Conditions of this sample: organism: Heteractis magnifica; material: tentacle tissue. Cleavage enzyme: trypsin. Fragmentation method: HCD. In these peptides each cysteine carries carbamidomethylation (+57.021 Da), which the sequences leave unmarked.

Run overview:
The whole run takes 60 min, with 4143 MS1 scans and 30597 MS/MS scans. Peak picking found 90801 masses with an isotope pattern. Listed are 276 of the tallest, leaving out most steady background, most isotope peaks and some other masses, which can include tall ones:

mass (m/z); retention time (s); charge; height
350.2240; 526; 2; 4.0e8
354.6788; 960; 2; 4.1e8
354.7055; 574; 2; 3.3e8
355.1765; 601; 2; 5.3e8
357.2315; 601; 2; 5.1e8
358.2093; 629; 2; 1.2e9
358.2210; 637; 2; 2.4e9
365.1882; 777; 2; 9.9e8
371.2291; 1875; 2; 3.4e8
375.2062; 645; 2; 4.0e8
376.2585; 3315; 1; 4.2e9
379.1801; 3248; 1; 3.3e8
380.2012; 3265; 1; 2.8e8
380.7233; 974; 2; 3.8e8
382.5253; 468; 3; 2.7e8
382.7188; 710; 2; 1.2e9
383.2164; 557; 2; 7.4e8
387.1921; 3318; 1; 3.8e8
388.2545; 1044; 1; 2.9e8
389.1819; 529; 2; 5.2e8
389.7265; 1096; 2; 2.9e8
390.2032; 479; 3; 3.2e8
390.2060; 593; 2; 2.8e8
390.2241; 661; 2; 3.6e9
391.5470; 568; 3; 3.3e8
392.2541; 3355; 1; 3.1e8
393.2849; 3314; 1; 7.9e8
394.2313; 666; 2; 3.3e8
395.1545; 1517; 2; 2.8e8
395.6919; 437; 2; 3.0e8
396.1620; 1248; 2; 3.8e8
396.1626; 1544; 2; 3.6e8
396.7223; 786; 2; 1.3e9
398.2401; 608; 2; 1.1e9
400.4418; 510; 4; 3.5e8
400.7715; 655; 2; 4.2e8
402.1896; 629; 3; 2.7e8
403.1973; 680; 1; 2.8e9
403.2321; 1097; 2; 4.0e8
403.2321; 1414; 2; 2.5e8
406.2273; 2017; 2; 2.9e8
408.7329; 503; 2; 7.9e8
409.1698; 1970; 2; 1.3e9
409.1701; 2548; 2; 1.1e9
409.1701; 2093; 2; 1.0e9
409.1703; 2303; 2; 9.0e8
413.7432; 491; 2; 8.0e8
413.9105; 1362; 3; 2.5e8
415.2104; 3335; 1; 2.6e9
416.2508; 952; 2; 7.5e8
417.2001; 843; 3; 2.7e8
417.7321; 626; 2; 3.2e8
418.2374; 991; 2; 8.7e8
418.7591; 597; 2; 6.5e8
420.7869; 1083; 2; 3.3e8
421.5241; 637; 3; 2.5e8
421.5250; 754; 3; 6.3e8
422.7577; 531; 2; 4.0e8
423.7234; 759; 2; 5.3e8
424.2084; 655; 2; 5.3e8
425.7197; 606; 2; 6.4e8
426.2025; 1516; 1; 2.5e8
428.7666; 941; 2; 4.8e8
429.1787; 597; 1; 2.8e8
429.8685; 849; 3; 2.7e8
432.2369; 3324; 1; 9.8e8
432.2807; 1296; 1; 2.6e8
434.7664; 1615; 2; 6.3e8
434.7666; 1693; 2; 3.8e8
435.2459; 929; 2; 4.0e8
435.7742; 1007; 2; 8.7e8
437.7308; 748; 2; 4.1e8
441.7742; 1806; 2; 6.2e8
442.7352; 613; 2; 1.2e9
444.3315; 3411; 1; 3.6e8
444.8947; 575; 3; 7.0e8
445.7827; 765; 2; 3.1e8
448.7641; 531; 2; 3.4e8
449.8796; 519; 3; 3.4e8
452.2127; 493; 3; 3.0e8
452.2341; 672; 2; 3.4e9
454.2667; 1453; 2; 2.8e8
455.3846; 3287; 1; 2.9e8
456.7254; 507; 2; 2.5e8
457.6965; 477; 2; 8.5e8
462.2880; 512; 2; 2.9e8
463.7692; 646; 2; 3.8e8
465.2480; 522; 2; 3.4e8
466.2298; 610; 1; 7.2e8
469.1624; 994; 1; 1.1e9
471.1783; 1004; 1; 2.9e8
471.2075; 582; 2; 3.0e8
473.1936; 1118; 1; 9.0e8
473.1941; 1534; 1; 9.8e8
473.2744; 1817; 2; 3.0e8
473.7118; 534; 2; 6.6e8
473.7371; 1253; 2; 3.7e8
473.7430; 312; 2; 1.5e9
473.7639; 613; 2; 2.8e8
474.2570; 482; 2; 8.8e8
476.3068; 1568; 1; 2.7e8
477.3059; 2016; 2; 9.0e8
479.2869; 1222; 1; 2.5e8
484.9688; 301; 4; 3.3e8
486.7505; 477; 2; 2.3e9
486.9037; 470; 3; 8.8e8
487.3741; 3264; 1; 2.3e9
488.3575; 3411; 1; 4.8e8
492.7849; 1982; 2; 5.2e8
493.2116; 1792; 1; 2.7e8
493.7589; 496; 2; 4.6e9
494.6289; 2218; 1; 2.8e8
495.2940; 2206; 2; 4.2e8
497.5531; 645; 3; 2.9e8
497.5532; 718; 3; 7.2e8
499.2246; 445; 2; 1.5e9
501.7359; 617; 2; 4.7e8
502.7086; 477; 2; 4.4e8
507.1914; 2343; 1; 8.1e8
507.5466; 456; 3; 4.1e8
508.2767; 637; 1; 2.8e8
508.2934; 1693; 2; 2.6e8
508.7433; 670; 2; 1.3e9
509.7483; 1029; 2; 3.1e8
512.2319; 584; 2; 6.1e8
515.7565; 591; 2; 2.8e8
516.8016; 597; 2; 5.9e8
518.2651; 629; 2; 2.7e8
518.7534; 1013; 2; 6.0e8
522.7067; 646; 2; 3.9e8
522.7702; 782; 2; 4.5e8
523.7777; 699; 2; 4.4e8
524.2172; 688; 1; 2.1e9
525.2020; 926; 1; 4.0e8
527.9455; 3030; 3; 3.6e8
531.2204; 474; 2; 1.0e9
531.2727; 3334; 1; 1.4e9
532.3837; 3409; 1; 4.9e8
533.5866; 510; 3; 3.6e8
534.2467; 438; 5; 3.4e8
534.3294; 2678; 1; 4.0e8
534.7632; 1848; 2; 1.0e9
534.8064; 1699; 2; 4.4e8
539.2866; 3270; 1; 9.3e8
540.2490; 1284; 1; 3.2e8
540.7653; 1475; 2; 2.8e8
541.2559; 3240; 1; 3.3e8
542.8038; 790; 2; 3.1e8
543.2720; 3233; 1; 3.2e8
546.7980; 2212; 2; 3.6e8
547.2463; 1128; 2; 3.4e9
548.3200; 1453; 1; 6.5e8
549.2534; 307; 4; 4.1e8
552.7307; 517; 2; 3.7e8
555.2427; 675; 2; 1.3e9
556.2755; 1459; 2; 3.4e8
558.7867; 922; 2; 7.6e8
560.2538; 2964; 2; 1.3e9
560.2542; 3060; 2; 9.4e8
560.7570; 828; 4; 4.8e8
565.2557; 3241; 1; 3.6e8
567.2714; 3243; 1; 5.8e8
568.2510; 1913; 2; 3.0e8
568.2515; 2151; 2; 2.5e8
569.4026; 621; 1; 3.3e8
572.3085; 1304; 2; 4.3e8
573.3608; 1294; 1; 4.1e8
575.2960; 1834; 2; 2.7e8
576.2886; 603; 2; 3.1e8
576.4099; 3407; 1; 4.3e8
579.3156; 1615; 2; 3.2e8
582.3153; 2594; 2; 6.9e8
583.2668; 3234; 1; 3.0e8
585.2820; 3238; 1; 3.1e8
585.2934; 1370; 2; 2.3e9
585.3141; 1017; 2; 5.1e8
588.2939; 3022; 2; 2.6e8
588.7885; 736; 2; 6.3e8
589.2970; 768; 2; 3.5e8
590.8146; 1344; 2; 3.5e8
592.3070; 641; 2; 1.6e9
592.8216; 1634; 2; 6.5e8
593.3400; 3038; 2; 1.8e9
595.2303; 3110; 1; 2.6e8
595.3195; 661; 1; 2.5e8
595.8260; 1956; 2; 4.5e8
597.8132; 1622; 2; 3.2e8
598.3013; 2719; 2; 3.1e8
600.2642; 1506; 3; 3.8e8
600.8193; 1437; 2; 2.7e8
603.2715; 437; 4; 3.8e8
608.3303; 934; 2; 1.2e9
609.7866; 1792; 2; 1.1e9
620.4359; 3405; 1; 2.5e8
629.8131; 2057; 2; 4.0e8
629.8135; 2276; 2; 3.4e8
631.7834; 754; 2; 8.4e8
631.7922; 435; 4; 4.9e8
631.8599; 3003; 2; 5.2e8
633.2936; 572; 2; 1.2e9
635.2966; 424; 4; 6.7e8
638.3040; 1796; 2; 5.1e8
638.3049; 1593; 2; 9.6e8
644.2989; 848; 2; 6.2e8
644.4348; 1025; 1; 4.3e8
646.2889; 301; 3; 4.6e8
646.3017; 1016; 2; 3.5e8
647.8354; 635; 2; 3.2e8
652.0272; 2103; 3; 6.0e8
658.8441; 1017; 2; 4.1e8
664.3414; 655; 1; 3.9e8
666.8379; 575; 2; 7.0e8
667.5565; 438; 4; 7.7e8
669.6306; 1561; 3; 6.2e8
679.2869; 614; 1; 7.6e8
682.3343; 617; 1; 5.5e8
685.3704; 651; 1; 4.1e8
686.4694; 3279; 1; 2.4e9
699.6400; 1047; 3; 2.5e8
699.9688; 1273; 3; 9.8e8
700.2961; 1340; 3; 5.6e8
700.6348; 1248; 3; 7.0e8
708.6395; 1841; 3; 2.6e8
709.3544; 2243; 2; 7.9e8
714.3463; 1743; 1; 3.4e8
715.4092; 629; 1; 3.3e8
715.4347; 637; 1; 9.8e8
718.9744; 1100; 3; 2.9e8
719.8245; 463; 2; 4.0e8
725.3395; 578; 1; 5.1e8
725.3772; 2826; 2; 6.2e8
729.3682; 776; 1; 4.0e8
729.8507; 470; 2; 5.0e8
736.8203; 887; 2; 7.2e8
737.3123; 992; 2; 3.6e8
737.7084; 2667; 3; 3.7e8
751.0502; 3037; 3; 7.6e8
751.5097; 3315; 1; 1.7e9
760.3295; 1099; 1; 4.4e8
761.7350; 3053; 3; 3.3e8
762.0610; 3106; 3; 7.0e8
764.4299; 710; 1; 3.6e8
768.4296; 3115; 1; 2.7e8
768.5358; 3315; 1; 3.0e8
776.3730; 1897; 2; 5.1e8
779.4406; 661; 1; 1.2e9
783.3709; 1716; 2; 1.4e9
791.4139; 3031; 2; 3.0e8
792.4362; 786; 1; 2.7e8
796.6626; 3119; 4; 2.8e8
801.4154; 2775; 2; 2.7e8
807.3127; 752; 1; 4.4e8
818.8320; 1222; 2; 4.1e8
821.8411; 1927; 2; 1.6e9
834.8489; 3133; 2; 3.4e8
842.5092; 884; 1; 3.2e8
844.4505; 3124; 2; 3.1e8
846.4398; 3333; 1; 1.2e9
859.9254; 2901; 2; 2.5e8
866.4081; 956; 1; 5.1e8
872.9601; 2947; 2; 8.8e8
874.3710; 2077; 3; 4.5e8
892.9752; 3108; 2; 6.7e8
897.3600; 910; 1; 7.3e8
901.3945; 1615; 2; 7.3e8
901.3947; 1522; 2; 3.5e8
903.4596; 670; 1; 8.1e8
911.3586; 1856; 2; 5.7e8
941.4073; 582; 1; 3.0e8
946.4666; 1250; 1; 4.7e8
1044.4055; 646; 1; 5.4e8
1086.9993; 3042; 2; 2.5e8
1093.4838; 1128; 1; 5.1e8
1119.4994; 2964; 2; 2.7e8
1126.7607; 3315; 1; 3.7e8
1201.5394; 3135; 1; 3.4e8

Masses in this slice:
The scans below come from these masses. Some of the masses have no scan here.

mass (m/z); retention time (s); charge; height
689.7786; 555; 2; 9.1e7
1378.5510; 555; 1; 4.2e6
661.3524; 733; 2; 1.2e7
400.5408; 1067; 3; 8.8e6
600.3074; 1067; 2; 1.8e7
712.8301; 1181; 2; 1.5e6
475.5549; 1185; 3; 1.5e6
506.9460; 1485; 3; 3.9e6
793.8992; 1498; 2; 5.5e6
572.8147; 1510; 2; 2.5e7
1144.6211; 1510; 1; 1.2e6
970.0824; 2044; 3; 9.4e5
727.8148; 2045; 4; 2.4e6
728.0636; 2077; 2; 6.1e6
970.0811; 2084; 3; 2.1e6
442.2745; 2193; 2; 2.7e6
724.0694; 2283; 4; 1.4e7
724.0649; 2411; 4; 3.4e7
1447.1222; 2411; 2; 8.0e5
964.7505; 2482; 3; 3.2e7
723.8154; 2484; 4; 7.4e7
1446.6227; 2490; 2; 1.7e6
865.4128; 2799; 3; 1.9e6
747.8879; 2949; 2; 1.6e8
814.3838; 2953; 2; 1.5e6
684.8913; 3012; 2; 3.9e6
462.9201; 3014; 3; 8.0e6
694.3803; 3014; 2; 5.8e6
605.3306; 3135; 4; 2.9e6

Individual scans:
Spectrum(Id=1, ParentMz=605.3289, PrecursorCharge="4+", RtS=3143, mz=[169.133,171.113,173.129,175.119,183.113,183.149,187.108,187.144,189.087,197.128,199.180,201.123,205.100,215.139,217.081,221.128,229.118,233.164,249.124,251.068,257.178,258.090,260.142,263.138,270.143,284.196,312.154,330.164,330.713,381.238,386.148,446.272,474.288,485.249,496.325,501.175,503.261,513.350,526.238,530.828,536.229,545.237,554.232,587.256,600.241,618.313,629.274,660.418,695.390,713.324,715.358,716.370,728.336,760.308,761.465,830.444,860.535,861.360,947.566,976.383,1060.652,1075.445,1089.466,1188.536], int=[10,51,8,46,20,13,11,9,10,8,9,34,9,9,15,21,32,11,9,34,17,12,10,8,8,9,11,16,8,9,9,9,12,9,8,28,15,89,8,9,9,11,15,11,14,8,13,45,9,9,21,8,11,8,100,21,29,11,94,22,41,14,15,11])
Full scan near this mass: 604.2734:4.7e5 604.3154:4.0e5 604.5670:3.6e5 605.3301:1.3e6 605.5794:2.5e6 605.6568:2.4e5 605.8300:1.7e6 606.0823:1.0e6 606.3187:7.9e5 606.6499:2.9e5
Shortlist: {"GILDTMKPCQDVLSVTFPIKR": "99%"}
Fragment annotation:
b2	171.113
int. LS-28	173.129
y1	175.119
int. LS-18	183.113
int. SV	187.108
int. DT-28	189.087
int. LS	201.123
int. DT	217.081
int. TF-28	221.128
int. LD	229.118
int. TF	249.124
y4^2	257.178
int. PC	258.090
int. MK	260.142
b3	284.196
int. LDT-18	312.154
int. LDT	330.164
y5^2	330.713
y6^2	381.238
int. PCQ	386.148
y8^2	474.288
y4-17	496.325
int. PCQD	501.175
y4	513.350
y9^2	530.828
int. PCQDV	600.241
y5	660.418
int. PCQDVL	713.324
y6	761.465
y14^2	830.444
y7	860.535
y8	947.566
y9	1060.652

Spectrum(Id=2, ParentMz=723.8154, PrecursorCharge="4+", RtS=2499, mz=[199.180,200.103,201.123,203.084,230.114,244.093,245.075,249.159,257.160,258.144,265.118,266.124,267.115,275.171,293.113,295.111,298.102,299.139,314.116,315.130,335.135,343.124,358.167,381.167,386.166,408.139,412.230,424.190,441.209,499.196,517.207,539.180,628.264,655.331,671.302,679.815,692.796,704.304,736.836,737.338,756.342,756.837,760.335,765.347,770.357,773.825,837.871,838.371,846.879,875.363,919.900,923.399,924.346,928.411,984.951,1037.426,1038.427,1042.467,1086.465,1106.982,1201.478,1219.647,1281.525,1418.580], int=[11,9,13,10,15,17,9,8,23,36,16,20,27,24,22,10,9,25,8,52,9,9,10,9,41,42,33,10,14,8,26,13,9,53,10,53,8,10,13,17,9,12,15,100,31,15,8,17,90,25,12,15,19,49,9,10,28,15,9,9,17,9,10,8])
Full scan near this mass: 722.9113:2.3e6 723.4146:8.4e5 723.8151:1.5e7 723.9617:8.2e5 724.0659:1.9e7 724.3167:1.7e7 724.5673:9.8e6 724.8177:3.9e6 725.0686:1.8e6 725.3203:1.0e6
Shortlist: {"ADQAMYEDLYYGNPYRGDN[Deamidated]GWHQK": "99%"}
Fragment annotation:
int. QA	200.103
int. AM	203.084
int. DQ	244.093
int. ED	245.075
y2-18	257.160
y2-17	258.144
int. YE-28	265.118
int. HQ	266.124
int. MY-28	267.115
y2	275.171
int. YE	293.113
int. MY	295.111
b3-17	298.102
b3	315.130
int. YGN	335.135
int. GWH	381.167
b4	386.166
int. YED	408.139
y3	412.230
b5-18	499.196
b5	517.207
int. MYED	539.180
y5	655.331
y11-17^2	671.302
y11^2	679.815
int. PYRGDN[Deamidated]	704.304
y12^2	736.836
y12^2 13C	737.338
y13-18^2	756.342
y13-17^2	756.837
y13^2	765.347
y6	770.357
y14-18^2	837.871
y14-17^2	838.371
y14^2	846.879
y15-17^2	919.900
b8	924.346
y15^2	928.411
y16^2	984.951
b9	1037.426
y17^2	1042.467
y18^2	1106.982

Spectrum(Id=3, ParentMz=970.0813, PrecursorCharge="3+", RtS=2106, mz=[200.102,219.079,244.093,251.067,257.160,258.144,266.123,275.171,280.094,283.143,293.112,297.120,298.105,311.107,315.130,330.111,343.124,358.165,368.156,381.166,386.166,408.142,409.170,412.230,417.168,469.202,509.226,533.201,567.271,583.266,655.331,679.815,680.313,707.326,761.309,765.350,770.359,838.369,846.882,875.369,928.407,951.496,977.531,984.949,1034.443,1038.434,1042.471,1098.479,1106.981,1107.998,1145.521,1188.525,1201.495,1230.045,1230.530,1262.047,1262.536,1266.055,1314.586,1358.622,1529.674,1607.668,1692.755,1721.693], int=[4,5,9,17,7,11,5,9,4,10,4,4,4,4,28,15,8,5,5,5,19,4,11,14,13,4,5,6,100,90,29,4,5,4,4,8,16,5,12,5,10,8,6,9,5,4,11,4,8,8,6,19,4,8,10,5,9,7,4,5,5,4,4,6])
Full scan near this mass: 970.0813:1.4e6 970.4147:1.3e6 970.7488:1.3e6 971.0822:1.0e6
Relative to scan 2, the neutral mass is about 15.99 Da heavier. Shared peaks include scan 2's y6, y11^2, y13^2, y14^2, y15^2, y16^2, y17^2 and y18^2. Shifted by that mass: scan 2's b5 to 533.201.
Shortlist: {"ADQAM[Oxidation]YEDLYYGNPYRGDN[Deamidated]GWHQK": "99%"}
Fragment annotation:
y2-18	257.160
y2-17	258.144
y2	275.171
b3-18	297.120
b3-17	298.105
b3	315.130
b4-18	368.156
int. GWH	381.166
b4	386.166
int. YED	408.142
y3	412.230
b5-64	469.202
int. GWHQ	509.226
b5	533.201
y5	655.331
y11^2	679.815
y11^2 13C	680.313
b7-64	761.309
y13^2	765.350
y6	770.359
y14-17^2	838.369
y14^2	846.882
y15^2	928.407
y16^2	984.949
y17^2	1042.471
y18-17^2	1098.479
y18^2	1106.981
y19^2	1188.525
y20-64^2	1230.045
y20^2	1262.047
y11	1358.622
y13	1529.674
y14	1692.755

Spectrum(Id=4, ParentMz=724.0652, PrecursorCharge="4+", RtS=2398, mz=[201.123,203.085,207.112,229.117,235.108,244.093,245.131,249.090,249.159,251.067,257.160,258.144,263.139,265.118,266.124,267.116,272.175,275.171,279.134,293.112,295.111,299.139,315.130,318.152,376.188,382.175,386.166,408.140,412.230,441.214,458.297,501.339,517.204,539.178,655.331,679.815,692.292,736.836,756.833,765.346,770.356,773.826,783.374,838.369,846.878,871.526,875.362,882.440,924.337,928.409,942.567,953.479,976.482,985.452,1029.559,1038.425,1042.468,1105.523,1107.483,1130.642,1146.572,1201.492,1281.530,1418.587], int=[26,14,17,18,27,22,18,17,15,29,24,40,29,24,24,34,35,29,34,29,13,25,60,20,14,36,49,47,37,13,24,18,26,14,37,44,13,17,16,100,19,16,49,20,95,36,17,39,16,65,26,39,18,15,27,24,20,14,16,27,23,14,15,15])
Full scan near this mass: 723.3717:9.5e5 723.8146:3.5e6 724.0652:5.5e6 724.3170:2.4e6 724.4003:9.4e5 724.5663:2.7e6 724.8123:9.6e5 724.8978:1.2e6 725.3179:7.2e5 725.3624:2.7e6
Shortlist: {"ADQAMYEDLYYGNPYRGDN[Deamidated]GWHQK as its M+1 isotope": "90%"}
Fragment annotation:
y2-18	257.160
y2-17	258.144
y2	275.171
b3	315.130
b4	386.166
int. YED	408.140
y3	412.230
b5	517.204
int. MYED	539.178
y5	655.331
y11^2	679.815
y12^2	736.836
y13-17^2	756.833
y13^2	765.346
y6	770.356
y14-17^2	838.369
y14^2	846.878
b8	924.337
y15^2	928.409
y17^2	1042.468

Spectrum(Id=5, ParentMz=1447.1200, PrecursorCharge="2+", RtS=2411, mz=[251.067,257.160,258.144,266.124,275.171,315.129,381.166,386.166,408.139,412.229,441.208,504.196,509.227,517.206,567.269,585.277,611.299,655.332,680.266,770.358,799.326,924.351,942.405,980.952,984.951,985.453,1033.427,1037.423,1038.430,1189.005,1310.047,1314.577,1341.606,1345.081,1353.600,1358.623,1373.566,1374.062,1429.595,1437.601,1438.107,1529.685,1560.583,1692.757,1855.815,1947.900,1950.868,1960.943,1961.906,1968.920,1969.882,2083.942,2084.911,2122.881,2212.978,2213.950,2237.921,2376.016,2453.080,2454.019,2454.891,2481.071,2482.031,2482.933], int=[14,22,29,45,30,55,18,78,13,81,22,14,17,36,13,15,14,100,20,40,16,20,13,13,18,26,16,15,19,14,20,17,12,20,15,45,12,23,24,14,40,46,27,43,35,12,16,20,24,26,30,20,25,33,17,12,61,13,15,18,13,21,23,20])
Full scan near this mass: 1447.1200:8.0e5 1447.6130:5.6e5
Shortlist: {"ADQAMYEDLYYGNPYRGDN[Deamidated]GWHQK as its M+1 isotope": "90%"}
Fragment annotation:
y2-18	257.160
y2-17	258.144
int. HQ	266.124
y2	275.171
b3	315.129
int. GWH	381.166
b4	386.166
int. YED	408.139
y3	412.229
int. GWHQ	509.227
b5	517.206
y5	655.332
b6	680.266
y6	770.358
b8	924.351
y8	942.405
y16^2	984.951
y16^2 13C	985.453
b9	1037.423
b9 13C	1038.430
y11-17	1341.606
y22-17^2	1345.081
y22^2	1353.600
y11	1358.623
b23^2	1373.566
b23^2 13C	1374.062
p-18^2	1437.601
p-17^2	1438.107
y13	1529.685
y14	1692.757
y15	1855.815
y16	1968.920
y17	2083.942
b18	2122.881
y18	2212.978
b19	2237.921
y19	2376.016

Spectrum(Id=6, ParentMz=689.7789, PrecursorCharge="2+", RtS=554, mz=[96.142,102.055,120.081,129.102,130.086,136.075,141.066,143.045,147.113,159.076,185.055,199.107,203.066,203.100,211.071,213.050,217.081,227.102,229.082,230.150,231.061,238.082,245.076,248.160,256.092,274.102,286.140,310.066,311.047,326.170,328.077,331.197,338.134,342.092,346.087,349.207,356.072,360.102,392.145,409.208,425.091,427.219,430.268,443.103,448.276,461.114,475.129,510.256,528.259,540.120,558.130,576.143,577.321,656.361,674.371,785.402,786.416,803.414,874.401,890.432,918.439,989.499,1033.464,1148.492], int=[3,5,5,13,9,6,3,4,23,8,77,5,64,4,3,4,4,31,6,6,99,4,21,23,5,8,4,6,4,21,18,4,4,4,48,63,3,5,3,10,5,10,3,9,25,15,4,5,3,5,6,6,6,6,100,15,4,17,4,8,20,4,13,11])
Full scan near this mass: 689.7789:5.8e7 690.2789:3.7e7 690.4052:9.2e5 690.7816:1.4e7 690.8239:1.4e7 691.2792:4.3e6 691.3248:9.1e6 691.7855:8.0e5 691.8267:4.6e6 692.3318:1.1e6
Shortlist: {"DDDDDEPEVTTK": "99%"}
Fragment annotation:
E immonium	102.055
y1-18	129.102
y1-17	130.086
y1	147.113
int. EP-28	199.107
a2	203.066
int. TT	203.100
b2-18	213.050
int. DE-28	217.081
int. EP	227.102
y2-18	230.150
b2	231.061
int. DE	245.076
y2	248.160
int. PEV	326.170
b3-18	328.077
y3-18	331.197
int. DDE-18	342.092
b3	346.087
y3	349.207
int. DDE	360.102
int. PEVT	427.219
y4-18	430.268
b4-18	443.103
y4	448.276
b4	461.114
int. DDDE	475.129
b5-18	558.130
b5	576.143
y5	577.321
y6-18	656.361
y6	674.371
y7-18	785.402
y7	803.414
y8	918.439
y9	1033.464
y10	1148.492

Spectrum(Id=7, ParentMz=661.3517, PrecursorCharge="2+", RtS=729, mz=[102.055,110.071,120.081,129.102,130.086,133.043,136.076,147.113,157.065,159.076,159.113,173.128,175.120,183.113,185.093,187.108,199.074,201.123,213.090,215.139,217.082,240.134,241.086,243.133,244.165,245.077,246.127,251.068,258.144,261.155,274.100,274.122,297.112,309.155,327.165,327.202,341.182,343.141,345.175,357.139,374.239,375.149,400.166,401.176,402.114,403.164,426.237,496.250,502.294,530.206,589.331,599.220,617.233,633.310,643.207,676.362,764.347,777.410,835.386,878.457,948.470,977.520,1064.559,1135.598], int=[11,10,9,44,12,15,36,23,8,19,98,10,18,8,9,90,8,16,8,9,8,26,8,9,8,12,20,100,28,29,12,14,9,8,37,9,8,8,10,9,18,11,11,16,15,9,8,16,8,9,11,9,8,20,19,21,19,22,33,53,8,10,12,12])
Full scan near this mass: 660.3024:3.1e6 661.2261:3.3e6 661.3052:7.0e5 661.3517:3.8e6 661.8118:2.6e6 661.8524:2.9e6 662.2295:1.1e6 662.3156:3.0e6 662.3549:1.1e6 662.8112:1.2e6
Shortlist: {"SVASVTTSSGAIGGK": "99%"}
Fragment annotation:
y1-18	129.102
y1-17	130.086
y1	147.113
int. AS	159.076
a2	159.113
int. VT-28	173.128
int. VT-18	183.113
b2	187.108
int. VT	201.123
b3-18	240.134
b3	258.144
y3	261.155
b4-18	327.165
b4	345.175
y4	374.239
b5-18	426.237
y6	502.294
y7	589.331
y8	676.362
y9	777.410
y10	878.457
b11	948.470
y11	977.520
y12	1064.559
y13	1135.598

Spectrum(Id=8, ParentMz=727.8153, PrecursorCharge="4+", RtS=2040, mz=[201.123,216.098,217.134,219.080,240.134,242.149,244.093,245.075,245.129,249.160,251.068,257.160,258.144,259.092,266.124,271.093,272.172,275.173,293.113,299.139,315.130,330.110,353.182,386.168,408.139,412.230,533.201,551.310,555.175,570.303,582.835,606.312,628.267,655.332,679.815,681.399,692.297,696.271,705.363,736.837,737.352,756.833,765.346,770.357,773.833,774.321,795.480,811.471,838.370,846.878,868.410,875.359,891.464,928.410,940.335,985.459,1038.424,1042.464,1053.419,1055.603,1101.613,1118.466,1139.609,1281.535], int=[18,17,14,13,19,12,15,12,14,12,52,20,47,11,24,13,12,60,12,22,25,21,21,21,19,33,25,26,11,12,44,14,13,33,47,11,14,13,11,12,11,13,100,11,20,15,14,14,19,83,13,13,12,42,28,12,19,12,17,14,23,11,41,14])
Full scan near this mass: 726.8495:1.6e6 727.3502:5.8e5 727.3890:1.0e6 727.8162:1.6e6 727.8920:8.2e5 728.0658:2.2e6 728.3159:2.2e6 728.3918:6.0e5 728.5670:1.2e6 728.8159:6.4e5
Same neutral mass as scan 3, at another charge. Recurring here: scan 3's y3, y5, y6, y11^2, y13^2, y14^2, y15^2 and y17^2.
Shortlist: {"ADQAM[Oxidation]YEDLYYGNPYRGDN[Deamidated]GWHQK": "98%"}
Fragment annotation:
int. DQ-28	216.098
int. AM[Oxidation]	219.080
int. DQ	244.093
int. ED	245.075
y2-18	257.160
y2-17	258.144
int. HQ	266.124
y2	275.173
int. YE	293.113
b3	315.130
b4	386.168
int. YED	408.139
y3	412.230
b5	533.201
int. M[Oxidation]YED	555.175
y5	655.332
y11^2	679.815
b6	696.271
y12^2	736.837
y13-17^2	756.833
y13^2	765.346
y6	770.357
y14-17^2	838.370
y14^2	846.878
y15^2	928.410
b8	940.335
y17^2	1042.464
b9	1053.419

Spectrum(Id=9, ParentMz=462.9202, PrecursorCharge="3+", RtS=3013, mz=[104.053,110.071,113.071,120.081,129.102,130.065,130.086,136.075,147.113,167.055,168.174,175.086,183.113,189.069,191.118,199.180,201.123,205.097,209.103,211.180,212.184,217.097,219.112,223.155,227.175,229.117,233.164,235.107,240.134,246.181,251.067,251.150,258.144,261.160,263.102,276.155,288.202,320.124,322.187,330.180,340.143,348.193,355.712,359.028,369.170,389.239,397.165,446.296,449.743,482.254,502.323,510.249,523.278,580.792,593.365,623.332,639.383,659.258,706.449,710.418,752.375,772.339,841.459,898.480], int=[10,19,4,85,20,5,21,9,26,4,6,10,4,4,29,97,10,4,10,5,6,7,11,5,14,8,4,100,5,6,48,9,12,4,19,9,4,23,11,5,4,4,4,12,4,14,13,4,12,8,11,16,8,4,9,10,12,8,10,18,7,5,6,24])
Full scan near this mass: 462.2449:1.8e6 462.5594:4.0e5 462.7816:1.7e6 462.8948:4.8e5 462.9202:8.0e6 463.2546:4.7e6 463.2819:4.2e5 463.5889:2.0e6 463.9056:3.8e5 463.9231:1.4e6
Shortlist: {"LIDFGMAHILEK": "99%"}
Fragment annotation:
M immonium	104.053
H immonium	110.071
F immonium	120.081
y1-18	129.102
y1-17	130.086
y1	147.113
int. GM	189.069
a2	199.180
int. ID-28	201.123
int. FG	205.097
int. AH	209.103
int. HI-28	223.155
b2	227.175
int. ID	229.117
int. DF-28	235.107
int. HI	251.150
y2-18	258.144
int. DF	263.102
y2	276.155
int. DFG	320.124
int. AHI	322.187
int. MAH	340.143
y6^2	355.712
y3	389.239
int. GMAH	397.165
y8^2	449.743
y4	502.323
y9^2	523.278
y10^2	580.792
y5	639.383
y6	710.418
y7	841.459
y8	898.480

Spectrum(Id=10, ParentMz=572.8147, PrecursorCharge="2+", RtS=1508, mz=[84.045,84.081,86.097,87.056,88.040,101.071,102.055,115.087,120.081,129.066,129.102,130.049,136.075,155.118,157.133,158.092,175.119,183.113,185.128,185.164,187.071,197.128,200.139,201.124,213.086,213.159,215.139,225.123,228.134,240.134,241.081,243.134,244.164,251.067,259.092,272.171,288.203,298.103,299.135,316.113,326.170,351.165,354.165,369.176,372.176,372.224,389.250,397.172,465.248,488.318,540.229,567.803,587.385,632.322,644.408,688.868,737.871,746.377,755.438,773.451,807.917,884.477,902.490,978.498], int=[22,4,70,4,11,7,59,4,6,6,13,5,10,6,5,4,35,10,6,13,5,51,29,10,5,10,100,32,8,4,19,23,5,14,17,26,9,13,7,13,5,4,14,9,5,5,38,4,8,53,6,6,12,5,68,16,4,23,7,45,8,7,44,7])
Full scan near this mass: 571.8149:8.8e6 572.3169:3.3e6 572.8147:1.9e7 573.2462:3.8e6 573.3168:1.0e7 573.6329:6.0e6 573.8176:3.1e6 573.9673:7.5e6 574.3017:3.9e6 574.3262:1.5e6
Shortlist: {"ELEEGVVTLR": "99%"}
Fragment annotation:
E-18 immonium	84.045
L/I immonium	86.097
a1	102.055
y1-17	158.092
y1	175.119
int. VT-18	183.113
int. EG	187.071
int. VT	201.124
a2	215.139
b2-18	225.123
int. EE-18	241.081
b2	243.134
int. EE	259.092
y2	288.203
int. EEG-18	298.103
int. EEG	316.113
b3-18	354.165
b3	372.176
y3-17	372.224
y3	389.250
y4	488.318
b5-18	540.229
y5	587.385
y6	644.408
y7-18	755.438
y7	773.451
y8-18	884.477
y8	902.490

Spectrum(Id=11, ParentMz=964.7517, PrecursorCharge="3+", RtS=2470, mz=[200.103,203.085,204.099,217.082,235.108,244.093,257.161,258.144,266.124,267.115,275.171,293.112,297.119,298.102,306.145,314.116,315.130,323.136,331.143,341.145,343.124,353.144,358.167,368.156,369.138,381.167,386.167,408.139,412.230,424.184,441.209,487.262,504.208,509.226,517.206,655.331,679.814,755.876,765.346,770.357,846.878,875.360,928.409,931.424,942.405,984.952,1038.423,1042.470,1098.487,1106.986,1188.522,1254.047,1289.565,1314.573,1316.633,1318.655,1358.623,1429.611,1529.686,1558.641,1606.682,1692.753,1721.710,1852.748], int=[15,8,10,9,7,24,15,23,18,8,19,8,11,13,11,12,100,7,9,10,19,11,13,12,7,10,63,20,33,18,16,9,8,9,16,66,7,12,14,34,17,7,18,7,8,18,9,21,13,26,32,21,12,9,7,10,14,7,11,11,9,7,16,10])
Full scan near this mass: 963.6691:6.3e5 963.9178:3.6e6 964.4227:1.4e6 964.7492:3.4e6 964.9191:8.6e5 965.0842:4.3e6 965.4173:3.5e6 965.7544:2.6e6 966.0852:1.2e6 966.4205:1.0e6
Same neutral mass as scan 2, in a different charge state and at about the same time. Shared peaks include that scan's y6, y11^2, y13^2, y14^2, y15^2, y16^2, y17^2 and y18^2.
Shortlist: {"ADQAMYEDLYYGNPYRGDN[Deamidated]GWHQK": "98%"}
Fragment annotation:
int. QA	200.103
int. AM	203.085
int. DQ	244.093
y2-18	257.161
y2-17	258.144
int. HQ	266.124
y2	275.171
int. YE	293.112
b3-18	297.119
b3-17	298.102
b3	315.130
int. QAM	331.143
b4-18	368.156
b4-17	369.138
int. GWH	381.167
b4	386.167
int. YED	408.139
y3	412.230
int. GWHQ	509.226
b5	517.206
y5	655.331
y11^2	679.814
y13^2	765.346
y6	770.357
y14^2	846.878
y15^2	928.409
y8	942.405
y16^2	984.952
y17^2	1042.470
y18^2	1106.986
y19^2	1188.522
y20^2	1254.047
y21^2	1289.565
y11	1358.623
y13	1529.686
y14	1692.753

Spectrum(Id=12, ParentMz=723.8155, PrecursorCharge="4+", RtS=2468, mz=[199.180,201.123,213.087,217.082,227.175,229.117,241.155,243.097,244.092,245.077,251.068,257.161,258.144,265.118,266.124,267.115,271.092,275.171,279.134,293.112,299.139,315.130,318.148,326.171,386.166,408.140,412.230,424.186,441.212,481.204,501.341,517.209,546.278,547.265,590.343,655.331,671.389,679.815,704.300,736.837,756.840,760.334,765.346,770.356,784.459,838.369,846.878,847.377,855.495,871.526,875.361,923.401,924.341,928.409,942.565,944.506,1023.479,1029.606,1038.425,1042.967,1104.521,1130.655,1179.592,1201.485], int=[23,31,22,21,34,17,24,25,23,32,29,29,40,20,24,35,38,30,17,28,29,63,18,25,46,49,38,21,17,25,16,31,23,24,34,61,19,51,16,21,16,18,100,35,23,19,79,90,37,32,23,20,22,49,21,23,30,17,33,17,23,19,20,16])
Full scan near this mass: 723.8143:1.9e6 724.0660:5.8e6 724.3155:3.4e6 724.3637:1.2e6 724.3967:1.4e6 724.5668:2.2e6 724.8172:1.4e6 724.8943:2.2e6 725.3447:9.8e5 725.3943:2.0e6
Same neutral mass as scan 11, in a different charge state and at about the same time. The peaks in common include that scan's y2, y3, y5, y6, y11^2, y13^2, y14^2 and y15^2.
Shortlist: {"ADQAMYEDLYYGNPYRGDN[Deamidated]GWHQK": "99%"}
Fragment annotation:
y2-18	257.161
y2-17	258.144
y2	275.171
b3	315.130
b4	386.166
int. YED	408.140
y3	412.230
b5	517.209
y5	655.331
y11^2	679.815
int. PYRGDN[Deamidated]	704.300
y12^2	736.837
y13-17^2	756.840
y13^2	765.346
y6	770.356
y14-17^2	838.369
y14^2	846.878
y14^2 13C	847.377
b8	924.341
y15^2	928.409

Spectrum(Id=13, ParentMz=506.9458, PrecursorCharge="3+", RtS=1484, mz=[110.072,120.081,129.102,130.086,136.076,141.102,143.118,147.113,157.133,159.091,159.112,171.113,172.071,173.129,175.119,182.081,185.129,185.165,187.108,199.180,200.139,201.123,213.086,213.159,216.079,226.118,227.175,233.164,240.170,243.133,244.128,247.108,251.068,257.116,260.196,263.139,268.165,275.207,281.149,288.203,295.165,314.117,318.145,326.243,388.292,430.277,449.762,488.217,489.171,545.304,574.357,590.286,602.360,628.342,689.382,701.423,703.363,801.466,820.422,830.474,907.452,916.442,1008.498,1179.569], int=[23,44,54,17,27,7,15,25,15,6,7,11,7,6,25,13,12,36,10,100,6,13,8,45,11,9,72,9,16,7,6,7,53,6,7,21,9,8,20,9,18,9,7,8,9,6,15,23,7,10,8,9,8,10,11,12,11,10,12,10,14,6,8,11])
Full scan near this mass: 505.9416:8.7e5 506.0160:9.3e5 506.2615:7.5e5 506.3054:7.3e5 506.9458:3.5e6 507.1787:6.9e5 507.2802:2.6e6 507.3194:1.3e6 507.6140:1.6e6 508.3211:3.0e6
Shortlist: {"ILIGNTSMDADKIK": "99%"}
Fragment annotation:
y1-18	129.102
y1-17	130.086
y1	147.113
a2	199.180
b2	227.175
y2	260.196
y3	388.292
y5	574.357
y11^2	590.286
y6	689.382
y13^2	703.363
y7	820.422
y8	907.452
y9	1008.498
y11	1179.569

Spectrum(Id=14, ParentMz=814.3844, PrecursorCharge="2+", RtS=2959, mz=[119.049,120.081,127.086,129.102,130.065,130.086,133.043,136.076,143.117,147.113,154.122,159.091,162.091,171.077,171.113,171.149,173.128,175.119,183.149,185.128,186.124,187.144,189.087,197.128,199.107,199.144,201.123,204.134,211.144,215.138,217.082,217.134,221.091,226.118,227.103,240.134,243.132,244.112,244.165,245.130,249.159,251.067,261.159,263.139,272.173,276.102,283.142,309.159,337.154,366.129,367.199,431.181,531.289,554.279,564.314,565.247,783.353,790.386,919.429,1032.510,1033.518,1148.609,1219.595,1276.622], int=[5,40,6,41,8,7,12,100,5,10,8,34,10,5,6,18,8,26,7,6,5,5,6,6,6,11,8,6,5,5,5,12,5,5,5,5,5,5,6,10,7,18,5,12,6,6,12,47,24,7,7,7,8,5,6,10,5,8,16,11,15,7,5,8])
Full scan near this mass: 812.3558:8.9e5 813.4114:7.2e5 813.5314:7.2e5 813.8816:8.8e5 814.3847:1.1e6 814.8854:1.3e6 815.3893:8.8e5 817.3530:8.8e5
Shortlist: {"TSYGWIECVGIADR as its M+1 isotope": "85%"}
Fragment annotation:
C(cam) immonium	133.043
Y immonium	136.076
W immonium	159.091
b2-18	171.077
y1	175.119
b2	189.087
y5	531.289
y7	790.386
y8	919.429
y9	1032.510
y9 13C	1033.518

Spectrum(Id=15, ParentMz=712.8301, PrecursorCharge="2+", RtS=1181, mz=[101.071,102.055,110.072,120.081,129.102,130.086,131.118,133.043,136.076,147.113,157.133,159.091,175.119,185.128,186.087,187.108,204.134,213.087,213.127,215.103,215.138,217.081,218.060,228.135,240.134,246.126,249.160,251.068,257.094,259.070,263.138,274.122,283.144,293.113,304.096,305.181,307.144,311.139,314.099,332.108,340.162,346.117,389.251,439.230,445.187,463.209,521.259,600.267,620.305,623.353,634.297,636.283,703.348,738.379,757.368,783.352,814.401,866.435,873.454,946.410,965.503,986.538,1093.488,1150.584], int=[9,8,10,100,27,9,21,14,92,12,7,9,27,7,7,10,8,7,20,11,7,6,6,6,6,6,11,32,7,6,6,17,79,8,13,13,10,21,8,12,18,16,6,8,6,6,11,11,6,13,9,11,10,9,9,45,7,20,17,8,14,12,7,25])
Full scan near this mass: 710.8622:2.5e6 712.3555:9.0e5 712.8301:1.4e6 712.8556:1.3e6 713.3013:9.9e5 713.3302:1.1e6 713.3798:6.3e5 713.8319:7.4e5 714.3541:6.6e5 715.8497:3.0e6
Shortlist: {"FYEEVHALECK": "98%"}
Fragment annotation:
E immonium	102.055
H immonium	110.072
F immonium	120.081
y1-18	129.102
y1-17	130.086
C(cam) immonium	133.043
Y immonium	136.076
y1	147.113
a2	283.144
y2	307.144
b2	311.139
y5	620.305
y6	757.368

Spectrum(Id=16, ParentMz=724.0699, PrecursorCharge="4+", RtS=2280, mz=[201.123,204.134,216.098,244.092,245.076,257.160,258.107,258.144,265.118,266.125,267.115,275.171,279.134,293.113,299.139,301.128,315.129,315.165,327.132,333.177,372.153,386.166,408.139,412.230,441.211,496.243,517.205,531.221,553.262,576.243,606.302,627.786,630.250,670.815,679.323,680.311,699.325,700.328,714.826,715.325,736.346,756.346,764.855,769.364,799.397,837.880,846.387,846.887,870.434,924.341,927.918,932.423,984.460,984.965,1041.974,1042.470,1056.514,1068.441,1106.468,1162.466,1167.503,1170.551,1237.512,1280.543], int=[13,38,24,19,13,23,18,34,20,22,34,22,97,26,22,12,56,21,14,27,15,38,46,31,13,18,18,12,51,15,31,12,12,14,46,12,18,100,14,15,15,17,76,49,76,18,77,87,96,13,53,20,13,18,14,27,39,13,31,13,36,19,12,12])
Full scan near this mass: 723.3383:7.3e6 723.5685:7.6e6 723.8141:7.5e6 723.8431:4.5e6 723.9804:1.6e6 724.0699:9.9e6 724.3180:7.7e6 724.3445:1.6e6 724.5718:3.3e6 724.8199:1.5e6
Shortlist: {"ADQAMYEDLYYGNPYRGDNGWHQK as its M+2 isotope": "99%"}
Fragment annotation:
y2-18	257.160
y2-17	258.144
y2	275.171
b3	315.129
b4	386.166
int. YED	408.139
y3	412.230
b5	517.205
y11-17^2	670.815
y11^2	679.323
y12^2	736.346
y13-17^2	756.346
y13^2	764.855
y14-17^2	837.880
y14^2	846.387
y14^2 13C	846.887
b8	924.341
y15^2	927.918
y16^2	984.460
y16^2 13C	984.965
y17^2	1041.974
y17^2 13C	1042.470
y21-17^2	1280.543

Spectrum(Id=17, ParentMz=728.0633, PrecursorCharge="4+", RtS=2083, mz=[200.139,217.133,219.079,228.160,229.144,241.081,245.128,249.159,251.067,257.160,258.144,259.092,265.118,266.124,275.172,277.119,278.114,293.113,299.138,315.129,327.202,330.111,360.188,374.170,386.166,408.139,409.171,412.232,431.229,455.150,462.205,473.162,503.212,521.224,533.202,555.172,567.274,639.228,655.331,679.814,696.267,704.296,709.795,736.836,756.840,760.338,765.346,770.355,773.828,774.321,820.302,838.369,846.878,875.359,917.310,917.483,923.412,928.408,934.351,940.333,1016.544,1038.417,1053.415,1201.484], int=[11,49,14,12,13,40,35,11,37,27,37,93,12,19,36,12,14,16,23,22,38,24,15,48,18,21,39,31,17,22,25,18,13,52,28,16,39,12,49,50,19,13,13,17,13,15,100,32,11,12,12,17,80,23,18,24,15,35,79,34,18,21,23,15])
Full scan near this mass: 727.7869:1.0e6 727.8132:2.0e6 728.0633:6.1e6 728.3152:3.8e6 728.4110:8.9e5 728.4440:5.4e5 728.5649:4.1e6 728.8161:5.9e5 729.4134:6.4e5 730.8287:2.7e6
Shortlist: {"ADQAM[Oxidation]YEDLYYGNPYRGDN[Deamidated]GWHQK as its M+1 isotope": "90%"}
Fragment annotation:
y2-18	257.160
y2-17	258.144
y2	275.172
b3	315.129
b4	386.166
int. YED	408.139
y3	412.232
int. YEDL	521.224
b5	533.202
int. M[Oxidation]YED	555.172
y5	655.331
y11^2	679.814
b6	696.267
int. PYRGDN[Deamidated]	704.296
y12^2	736.836
y13-17^2	756.840
y13^2	765.346
y6	770.355
y14-17^2	838.369
y14^2	846.878
y15^2	928.408
b8	940.333
b9	1053.415

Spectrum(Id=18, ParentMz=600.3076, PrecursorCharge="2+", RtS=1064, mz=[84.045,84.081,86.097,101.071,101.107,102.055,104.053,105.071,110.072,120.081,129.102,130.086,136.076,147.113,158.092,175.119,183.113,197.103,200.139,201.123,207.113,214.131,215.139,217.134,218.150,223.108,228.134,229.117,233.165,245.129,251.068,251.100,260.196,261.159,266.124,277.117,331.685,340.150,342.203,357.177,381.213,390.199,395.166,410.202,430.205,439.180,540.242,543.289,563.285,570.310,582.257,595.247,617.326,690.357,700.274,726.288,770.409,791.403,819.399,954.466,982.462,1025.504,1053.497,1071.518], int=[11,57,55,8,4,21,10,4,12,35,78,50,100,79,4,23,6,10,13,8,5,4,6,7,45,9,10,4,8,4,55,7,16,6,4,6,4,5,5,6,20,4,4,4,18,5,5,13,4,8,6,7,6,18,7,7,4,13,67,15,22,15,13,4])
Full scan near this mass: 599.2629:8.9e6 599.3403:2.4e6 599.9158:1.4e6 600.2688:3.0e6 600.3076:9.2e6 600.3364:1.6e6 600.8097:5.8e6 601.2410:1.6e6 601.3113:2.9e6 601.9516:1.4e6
Shortlist: {"GRTDLFEYAK": "99%"}
Fragment annotation:
E-18 immonium	84.045
K-17 immonium	84.081
L/I immonium	86.097
K immonium	101.107
E immonium	102.055
F immonium	120.081
y1-18	129.102
y1-17	130.086
Y immonium	136.076
y1	147.113
b2-17	197.103
y2-18	200.139
y2-17	201.123
b2	214.131
y2	218.150
int. DL	229.117
int. LF-28	233.165
int. LF	261.159
int. FE	277.117
y3	381.213
int. LFE	390.199
b7^2	410.202
b4	430.205
b5	543.289
y9-17^2	563.285
b6	690.357
y6	770.409
a7	791.403
b7	819.399
a8	954.466
b8	982.462
a9	1025.504
b9	1053.497

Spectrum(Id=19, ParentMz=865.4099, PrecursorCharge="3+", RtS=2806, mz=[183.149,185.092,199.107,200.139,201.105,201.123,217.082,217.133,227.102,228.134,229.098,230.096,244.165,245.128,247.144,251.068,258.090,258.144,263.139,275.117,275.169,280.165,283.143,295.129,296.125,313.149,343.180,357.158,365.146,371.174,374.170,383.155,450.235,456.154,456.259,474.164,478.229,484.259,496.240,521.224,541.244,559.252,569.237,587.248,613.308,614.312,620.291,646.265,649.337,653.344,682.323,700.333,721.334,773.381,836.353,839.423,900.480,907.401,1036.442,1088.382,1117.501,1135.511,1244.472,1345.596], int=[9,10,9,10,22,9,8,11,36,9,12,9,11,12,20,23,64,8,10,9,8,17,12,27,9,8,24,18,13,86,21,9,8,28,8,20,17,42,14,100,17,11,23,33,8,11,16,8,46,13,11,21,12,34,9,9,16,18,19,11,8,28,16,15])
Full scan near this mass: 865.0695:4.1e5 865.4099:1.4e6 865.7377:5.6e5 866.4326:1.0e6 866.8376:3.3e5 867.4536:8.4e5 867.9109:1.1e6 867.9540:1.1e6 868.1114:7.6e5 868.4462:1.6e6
Shortlist: {"MTVAHLWYDNNIVEADTSEEQK as its M+1 isotope": "90%"}
Fragment annotation:
y2-17	258.144
y2	275.169
b9^2	559.252
y5	620.291
b6	653.344
y6	721.334
y7	836.353
b7	839.423
y8	907.401
y9	1036.442
b9	1117.501
y10	1135.511
b11	1345.596

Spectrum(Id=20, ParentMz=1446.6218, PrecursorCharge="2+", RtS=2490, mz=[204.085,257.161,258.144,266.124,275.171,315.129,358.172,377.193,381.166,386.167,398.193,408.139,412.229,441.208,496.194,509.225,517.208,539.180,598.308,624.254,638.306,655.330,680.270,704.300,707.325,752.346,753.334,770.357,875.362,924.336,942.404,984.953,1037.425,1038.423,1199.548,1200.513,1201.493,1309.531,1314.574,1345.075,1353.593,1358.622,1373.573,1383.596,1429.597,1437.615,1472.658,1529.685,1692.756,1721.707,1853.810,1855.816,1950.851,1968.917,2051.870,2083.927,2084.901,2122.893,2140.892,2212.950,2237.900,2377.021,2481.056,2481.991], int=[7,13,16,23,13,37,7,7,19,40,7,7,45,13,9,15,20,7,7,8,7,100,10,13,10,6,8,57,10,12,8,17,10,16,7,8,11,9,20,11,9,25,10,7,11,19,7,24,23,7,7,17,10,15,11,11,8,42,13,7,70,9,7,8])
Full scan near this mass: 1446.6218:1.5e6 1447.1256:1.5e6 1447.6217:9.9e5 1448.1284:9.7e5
Same neutral mass as scan 2, in a different charge state and at about the same time. Shared peaks include scan 2's b5, b8, b9, y2, y3, y5, y6 and y16^2.
Shortlist: {"ADQAMYEDLYYGNPYRGDN[Deamidated]GWHQK": "99%"}
Fragment annotation:
y2-18	257.161
y2-17	258.144
int. HQ	266.124
y2	275.171
b3	315.129
a4	358.172
int. YRG	377.193
int. GWH	381.166
b4	386.167
int. YED	408.139
y3	412.229
int. N[Deamidated]GWH	496.194
int. GWHQ	509.225
b5	517.208
int. MYED	539.180
y4	598.308
y5-17	638.306
y5	655.330
b6	680.270
int. PYRGDN[Deamidated]	704.300
y6-17	753.334
y6	770.357
b8	924.336
y8	942.404
y16^2	984.953
b9	1037.425
b22^2	1309.531
y22-17^2	1345.075
y22^2	1353.593
y11	1358.622
b23^2	1373.573
p-18^2	1437.615
y12	1472.658
y13	1529.685
y14	1692.756
y15	1855.816
b16	1950.851
y16	1968.917
y17	2083.927
b18	2122.893
y18	2212.950
b19	2237.900

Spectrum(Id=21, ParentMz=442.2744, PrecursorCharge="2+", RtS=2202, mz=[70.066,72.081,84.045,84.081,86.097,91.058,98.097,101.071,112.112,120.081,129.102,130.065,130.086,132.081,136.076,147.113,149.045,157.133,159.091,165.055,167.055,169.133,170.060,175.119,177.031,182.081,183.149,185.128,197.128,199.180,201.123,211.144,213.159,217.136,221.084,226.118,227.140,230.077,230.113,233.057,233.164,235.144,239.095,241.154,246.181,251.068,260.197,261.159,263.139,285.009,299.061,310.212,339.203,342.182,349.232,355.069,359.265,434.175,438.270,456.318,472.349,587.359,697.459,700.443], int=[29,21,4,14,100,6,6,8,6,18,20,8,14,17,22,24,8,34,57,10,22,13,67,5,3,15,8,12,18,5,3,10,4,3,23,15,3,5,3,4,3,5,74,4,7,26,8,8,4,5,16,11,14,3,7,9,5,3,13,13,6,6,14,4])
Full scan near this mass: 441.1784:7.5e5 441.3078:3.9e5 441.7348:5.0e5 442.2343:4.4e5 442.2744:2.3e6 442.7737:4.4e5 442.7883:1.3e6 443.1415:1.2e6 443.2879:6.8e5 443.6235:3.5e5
Shortlist: {"WPQIVIK": "95%"}
Fragment annotation:
P immonium	70.066
V immonium	72.081
Q-17 immonium	84.045
K-17 immonium	84.081
L/I immonium	86.097
Q immonium	101.071
y1-18	129.102
y1-17	130.086
y1	147.113
W immonium	159.091
y2	260.197
int. PQI	339.203
y6^2	349.232
y3	359.265
int. PQIV	438.270
y4	472.349
y6	697.459

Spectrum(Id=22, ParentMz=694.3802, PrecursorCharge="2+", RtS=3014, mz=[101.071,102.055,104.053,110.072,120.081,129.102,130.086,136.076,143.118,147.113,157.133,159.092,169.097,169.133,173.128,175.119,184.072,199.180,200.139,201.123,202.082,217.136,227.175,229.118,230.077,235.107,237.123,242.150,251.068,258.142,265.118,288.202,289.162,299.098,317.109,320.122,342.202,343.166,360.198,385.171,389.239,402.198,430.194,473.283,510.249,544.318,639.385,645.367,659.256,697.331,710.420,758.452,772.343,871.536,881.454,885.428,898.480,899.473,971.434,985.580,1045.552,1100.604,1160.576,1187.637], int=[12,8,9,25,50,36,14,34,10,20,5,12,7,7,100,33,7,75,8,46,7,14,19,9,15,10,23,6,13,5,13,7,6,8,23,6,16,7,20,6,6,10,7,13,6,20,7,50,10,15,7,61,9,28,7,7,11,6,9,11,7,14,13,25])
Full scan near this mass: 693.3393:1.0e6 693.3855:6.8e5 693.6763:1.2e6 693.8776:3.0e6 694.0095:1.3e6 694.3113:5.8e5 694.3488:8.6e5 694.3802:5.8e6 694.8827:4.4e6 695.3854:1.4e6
Shortlist: {"LIDFGMAHILEK as its M+1 isotope": "99%"}
Fragment annotation:
E immonium	102.055
M immonium	104.053
H immonium	110.072
F immonium	120.081
y1-18	129.102
y1-17	130.086
y1	147.113
a2	199.180
b2	227.175
y2-18	258.142
int. DFG	320.122
b3	342.202
y3	389.239
y5	639.385
y6	710.420
y8-17	881.454
b8	885.428
y8	898.480
y9	1045.552
y10	1160.576

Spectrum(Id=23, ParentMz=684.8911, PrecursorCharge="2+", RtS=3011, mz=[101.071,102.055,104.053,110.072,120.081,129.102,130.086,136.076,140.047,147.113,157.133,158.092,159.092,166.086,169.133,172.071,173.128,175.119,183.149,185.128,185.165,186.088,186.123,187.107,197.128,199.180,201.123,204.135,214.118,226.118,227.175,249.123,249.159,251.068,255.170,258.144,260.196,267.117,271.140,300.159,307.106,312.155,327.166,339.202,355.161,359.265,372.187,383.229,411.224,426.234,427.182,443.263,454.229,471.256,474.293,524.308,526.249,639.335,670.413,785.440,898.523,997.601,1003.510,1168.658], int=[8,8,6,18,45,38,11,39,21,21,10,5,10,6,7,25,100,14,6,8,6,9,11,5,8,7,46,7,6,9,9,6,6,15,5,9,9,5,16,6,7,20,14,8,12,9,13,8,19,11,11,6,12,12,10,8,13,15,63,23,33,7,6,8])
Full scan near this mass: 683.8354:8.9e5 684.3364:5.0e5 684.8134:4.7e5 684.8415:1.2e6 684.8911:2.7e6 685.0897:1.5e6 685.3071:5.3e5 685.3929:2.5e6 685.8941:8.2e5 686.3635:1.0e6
Shortlist: {"SLGNVIDPVDVIK": "99%"}
Fragment annotation:
y1-18	129.102
y1-17	130.086
y1	147.113
int. PV-28	169.133
int. GN	172.071
a2	173.128
int. NV-28	186.123
int. PV	197.128
b2	201.123
int. NV	214.118
b3	258.144
y2	260.196
int. GNV	271.140
int. DPV	312.155
b4-17	355.161
y3	359.265
b4	372.187
int. PVDV	411.224
int. DPVD	427.182
a5	443.263
b5-17	454.229
b5	471.256
y4	474.293
int. PVDVI	524.308
y6	670.413
y7	785.440
y8	898.523
y9	997.601
y11	1168.658

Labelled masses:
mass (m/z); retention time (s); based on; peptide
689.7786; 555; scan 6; DDDDDEPEVTTK
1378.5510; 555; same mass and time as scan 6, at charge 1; DDDDDEPEVTTK
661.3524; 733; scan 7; SVASVTTSSGAIGGK
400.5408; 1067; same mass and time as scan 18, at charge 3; GRTDLFEYAK
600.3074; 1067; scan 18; GRTDLFEYAK
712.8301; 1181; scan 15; FYEEVHALECK
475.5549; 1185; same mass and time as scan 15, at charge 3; FYEEVHALECK
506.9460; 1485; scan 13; ILIGNTSMDADKIK
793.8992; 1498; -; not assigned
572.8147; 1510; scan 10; ELEEGVVTLR
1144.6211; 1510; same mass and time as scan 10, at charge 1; ELEEGVVTLR
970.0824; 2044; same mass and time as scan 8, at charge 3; ADQAM[Oxidation]YEDLYYGNPYRGDN[Deamidated]GWHQK
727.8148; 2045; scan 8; ADQAM[Oxidation]YEDLYYGNPYRGDN[Deamidated]GWHQK
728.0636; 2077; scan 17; ADQAM[Oxidation]YEDLYYGNPYRGDN[Deamidated]GWHQK as its M+1 isotope
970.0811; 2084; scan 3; ADQAM[Oxidation]YEDLYYGNPYRGDN[Deamidated]GWHQK
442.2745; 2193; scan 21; WPQIVIK
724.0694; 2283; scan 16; ADQAMYEDLYYGNPYRGDNGWHQK as its M+2 isotope
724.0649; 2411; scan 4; ADQAMYEDLYYGNPYRGDN[Deamidated]GWHQK as its M+1 isotope
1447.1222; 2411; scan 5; ADQAMYEDLYYGNPYRGDN[Deamidated]GWHQK as its M+1 isotope
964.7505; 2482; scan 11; ADQAMYEDLYYGNPYRGDN[Deamidated]GWHQK
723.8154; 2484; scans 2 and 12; ADQAMYEDLYYGNPYRGDN[Deamidated]GWHQK
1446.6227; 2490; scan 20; ADQAMYEDLYYGNPYRGDN[Deamidated]GWHQK
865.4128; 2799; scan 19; MTVAHLWYDNNIVEADTSEEQK as its M+1 isotope
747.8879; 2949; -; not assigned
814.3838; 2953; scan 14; TSYGWIECVGIADR as its M+1 isotope
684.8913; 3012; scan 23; SLGNVIDPVDVIK
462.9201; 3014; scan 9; LIDFGMAHILEK
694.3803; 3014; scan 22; LIDFGMAHILEK as its M+1 isotope
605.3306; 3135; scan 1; GILDTMKPCQDVLSVTFPIKR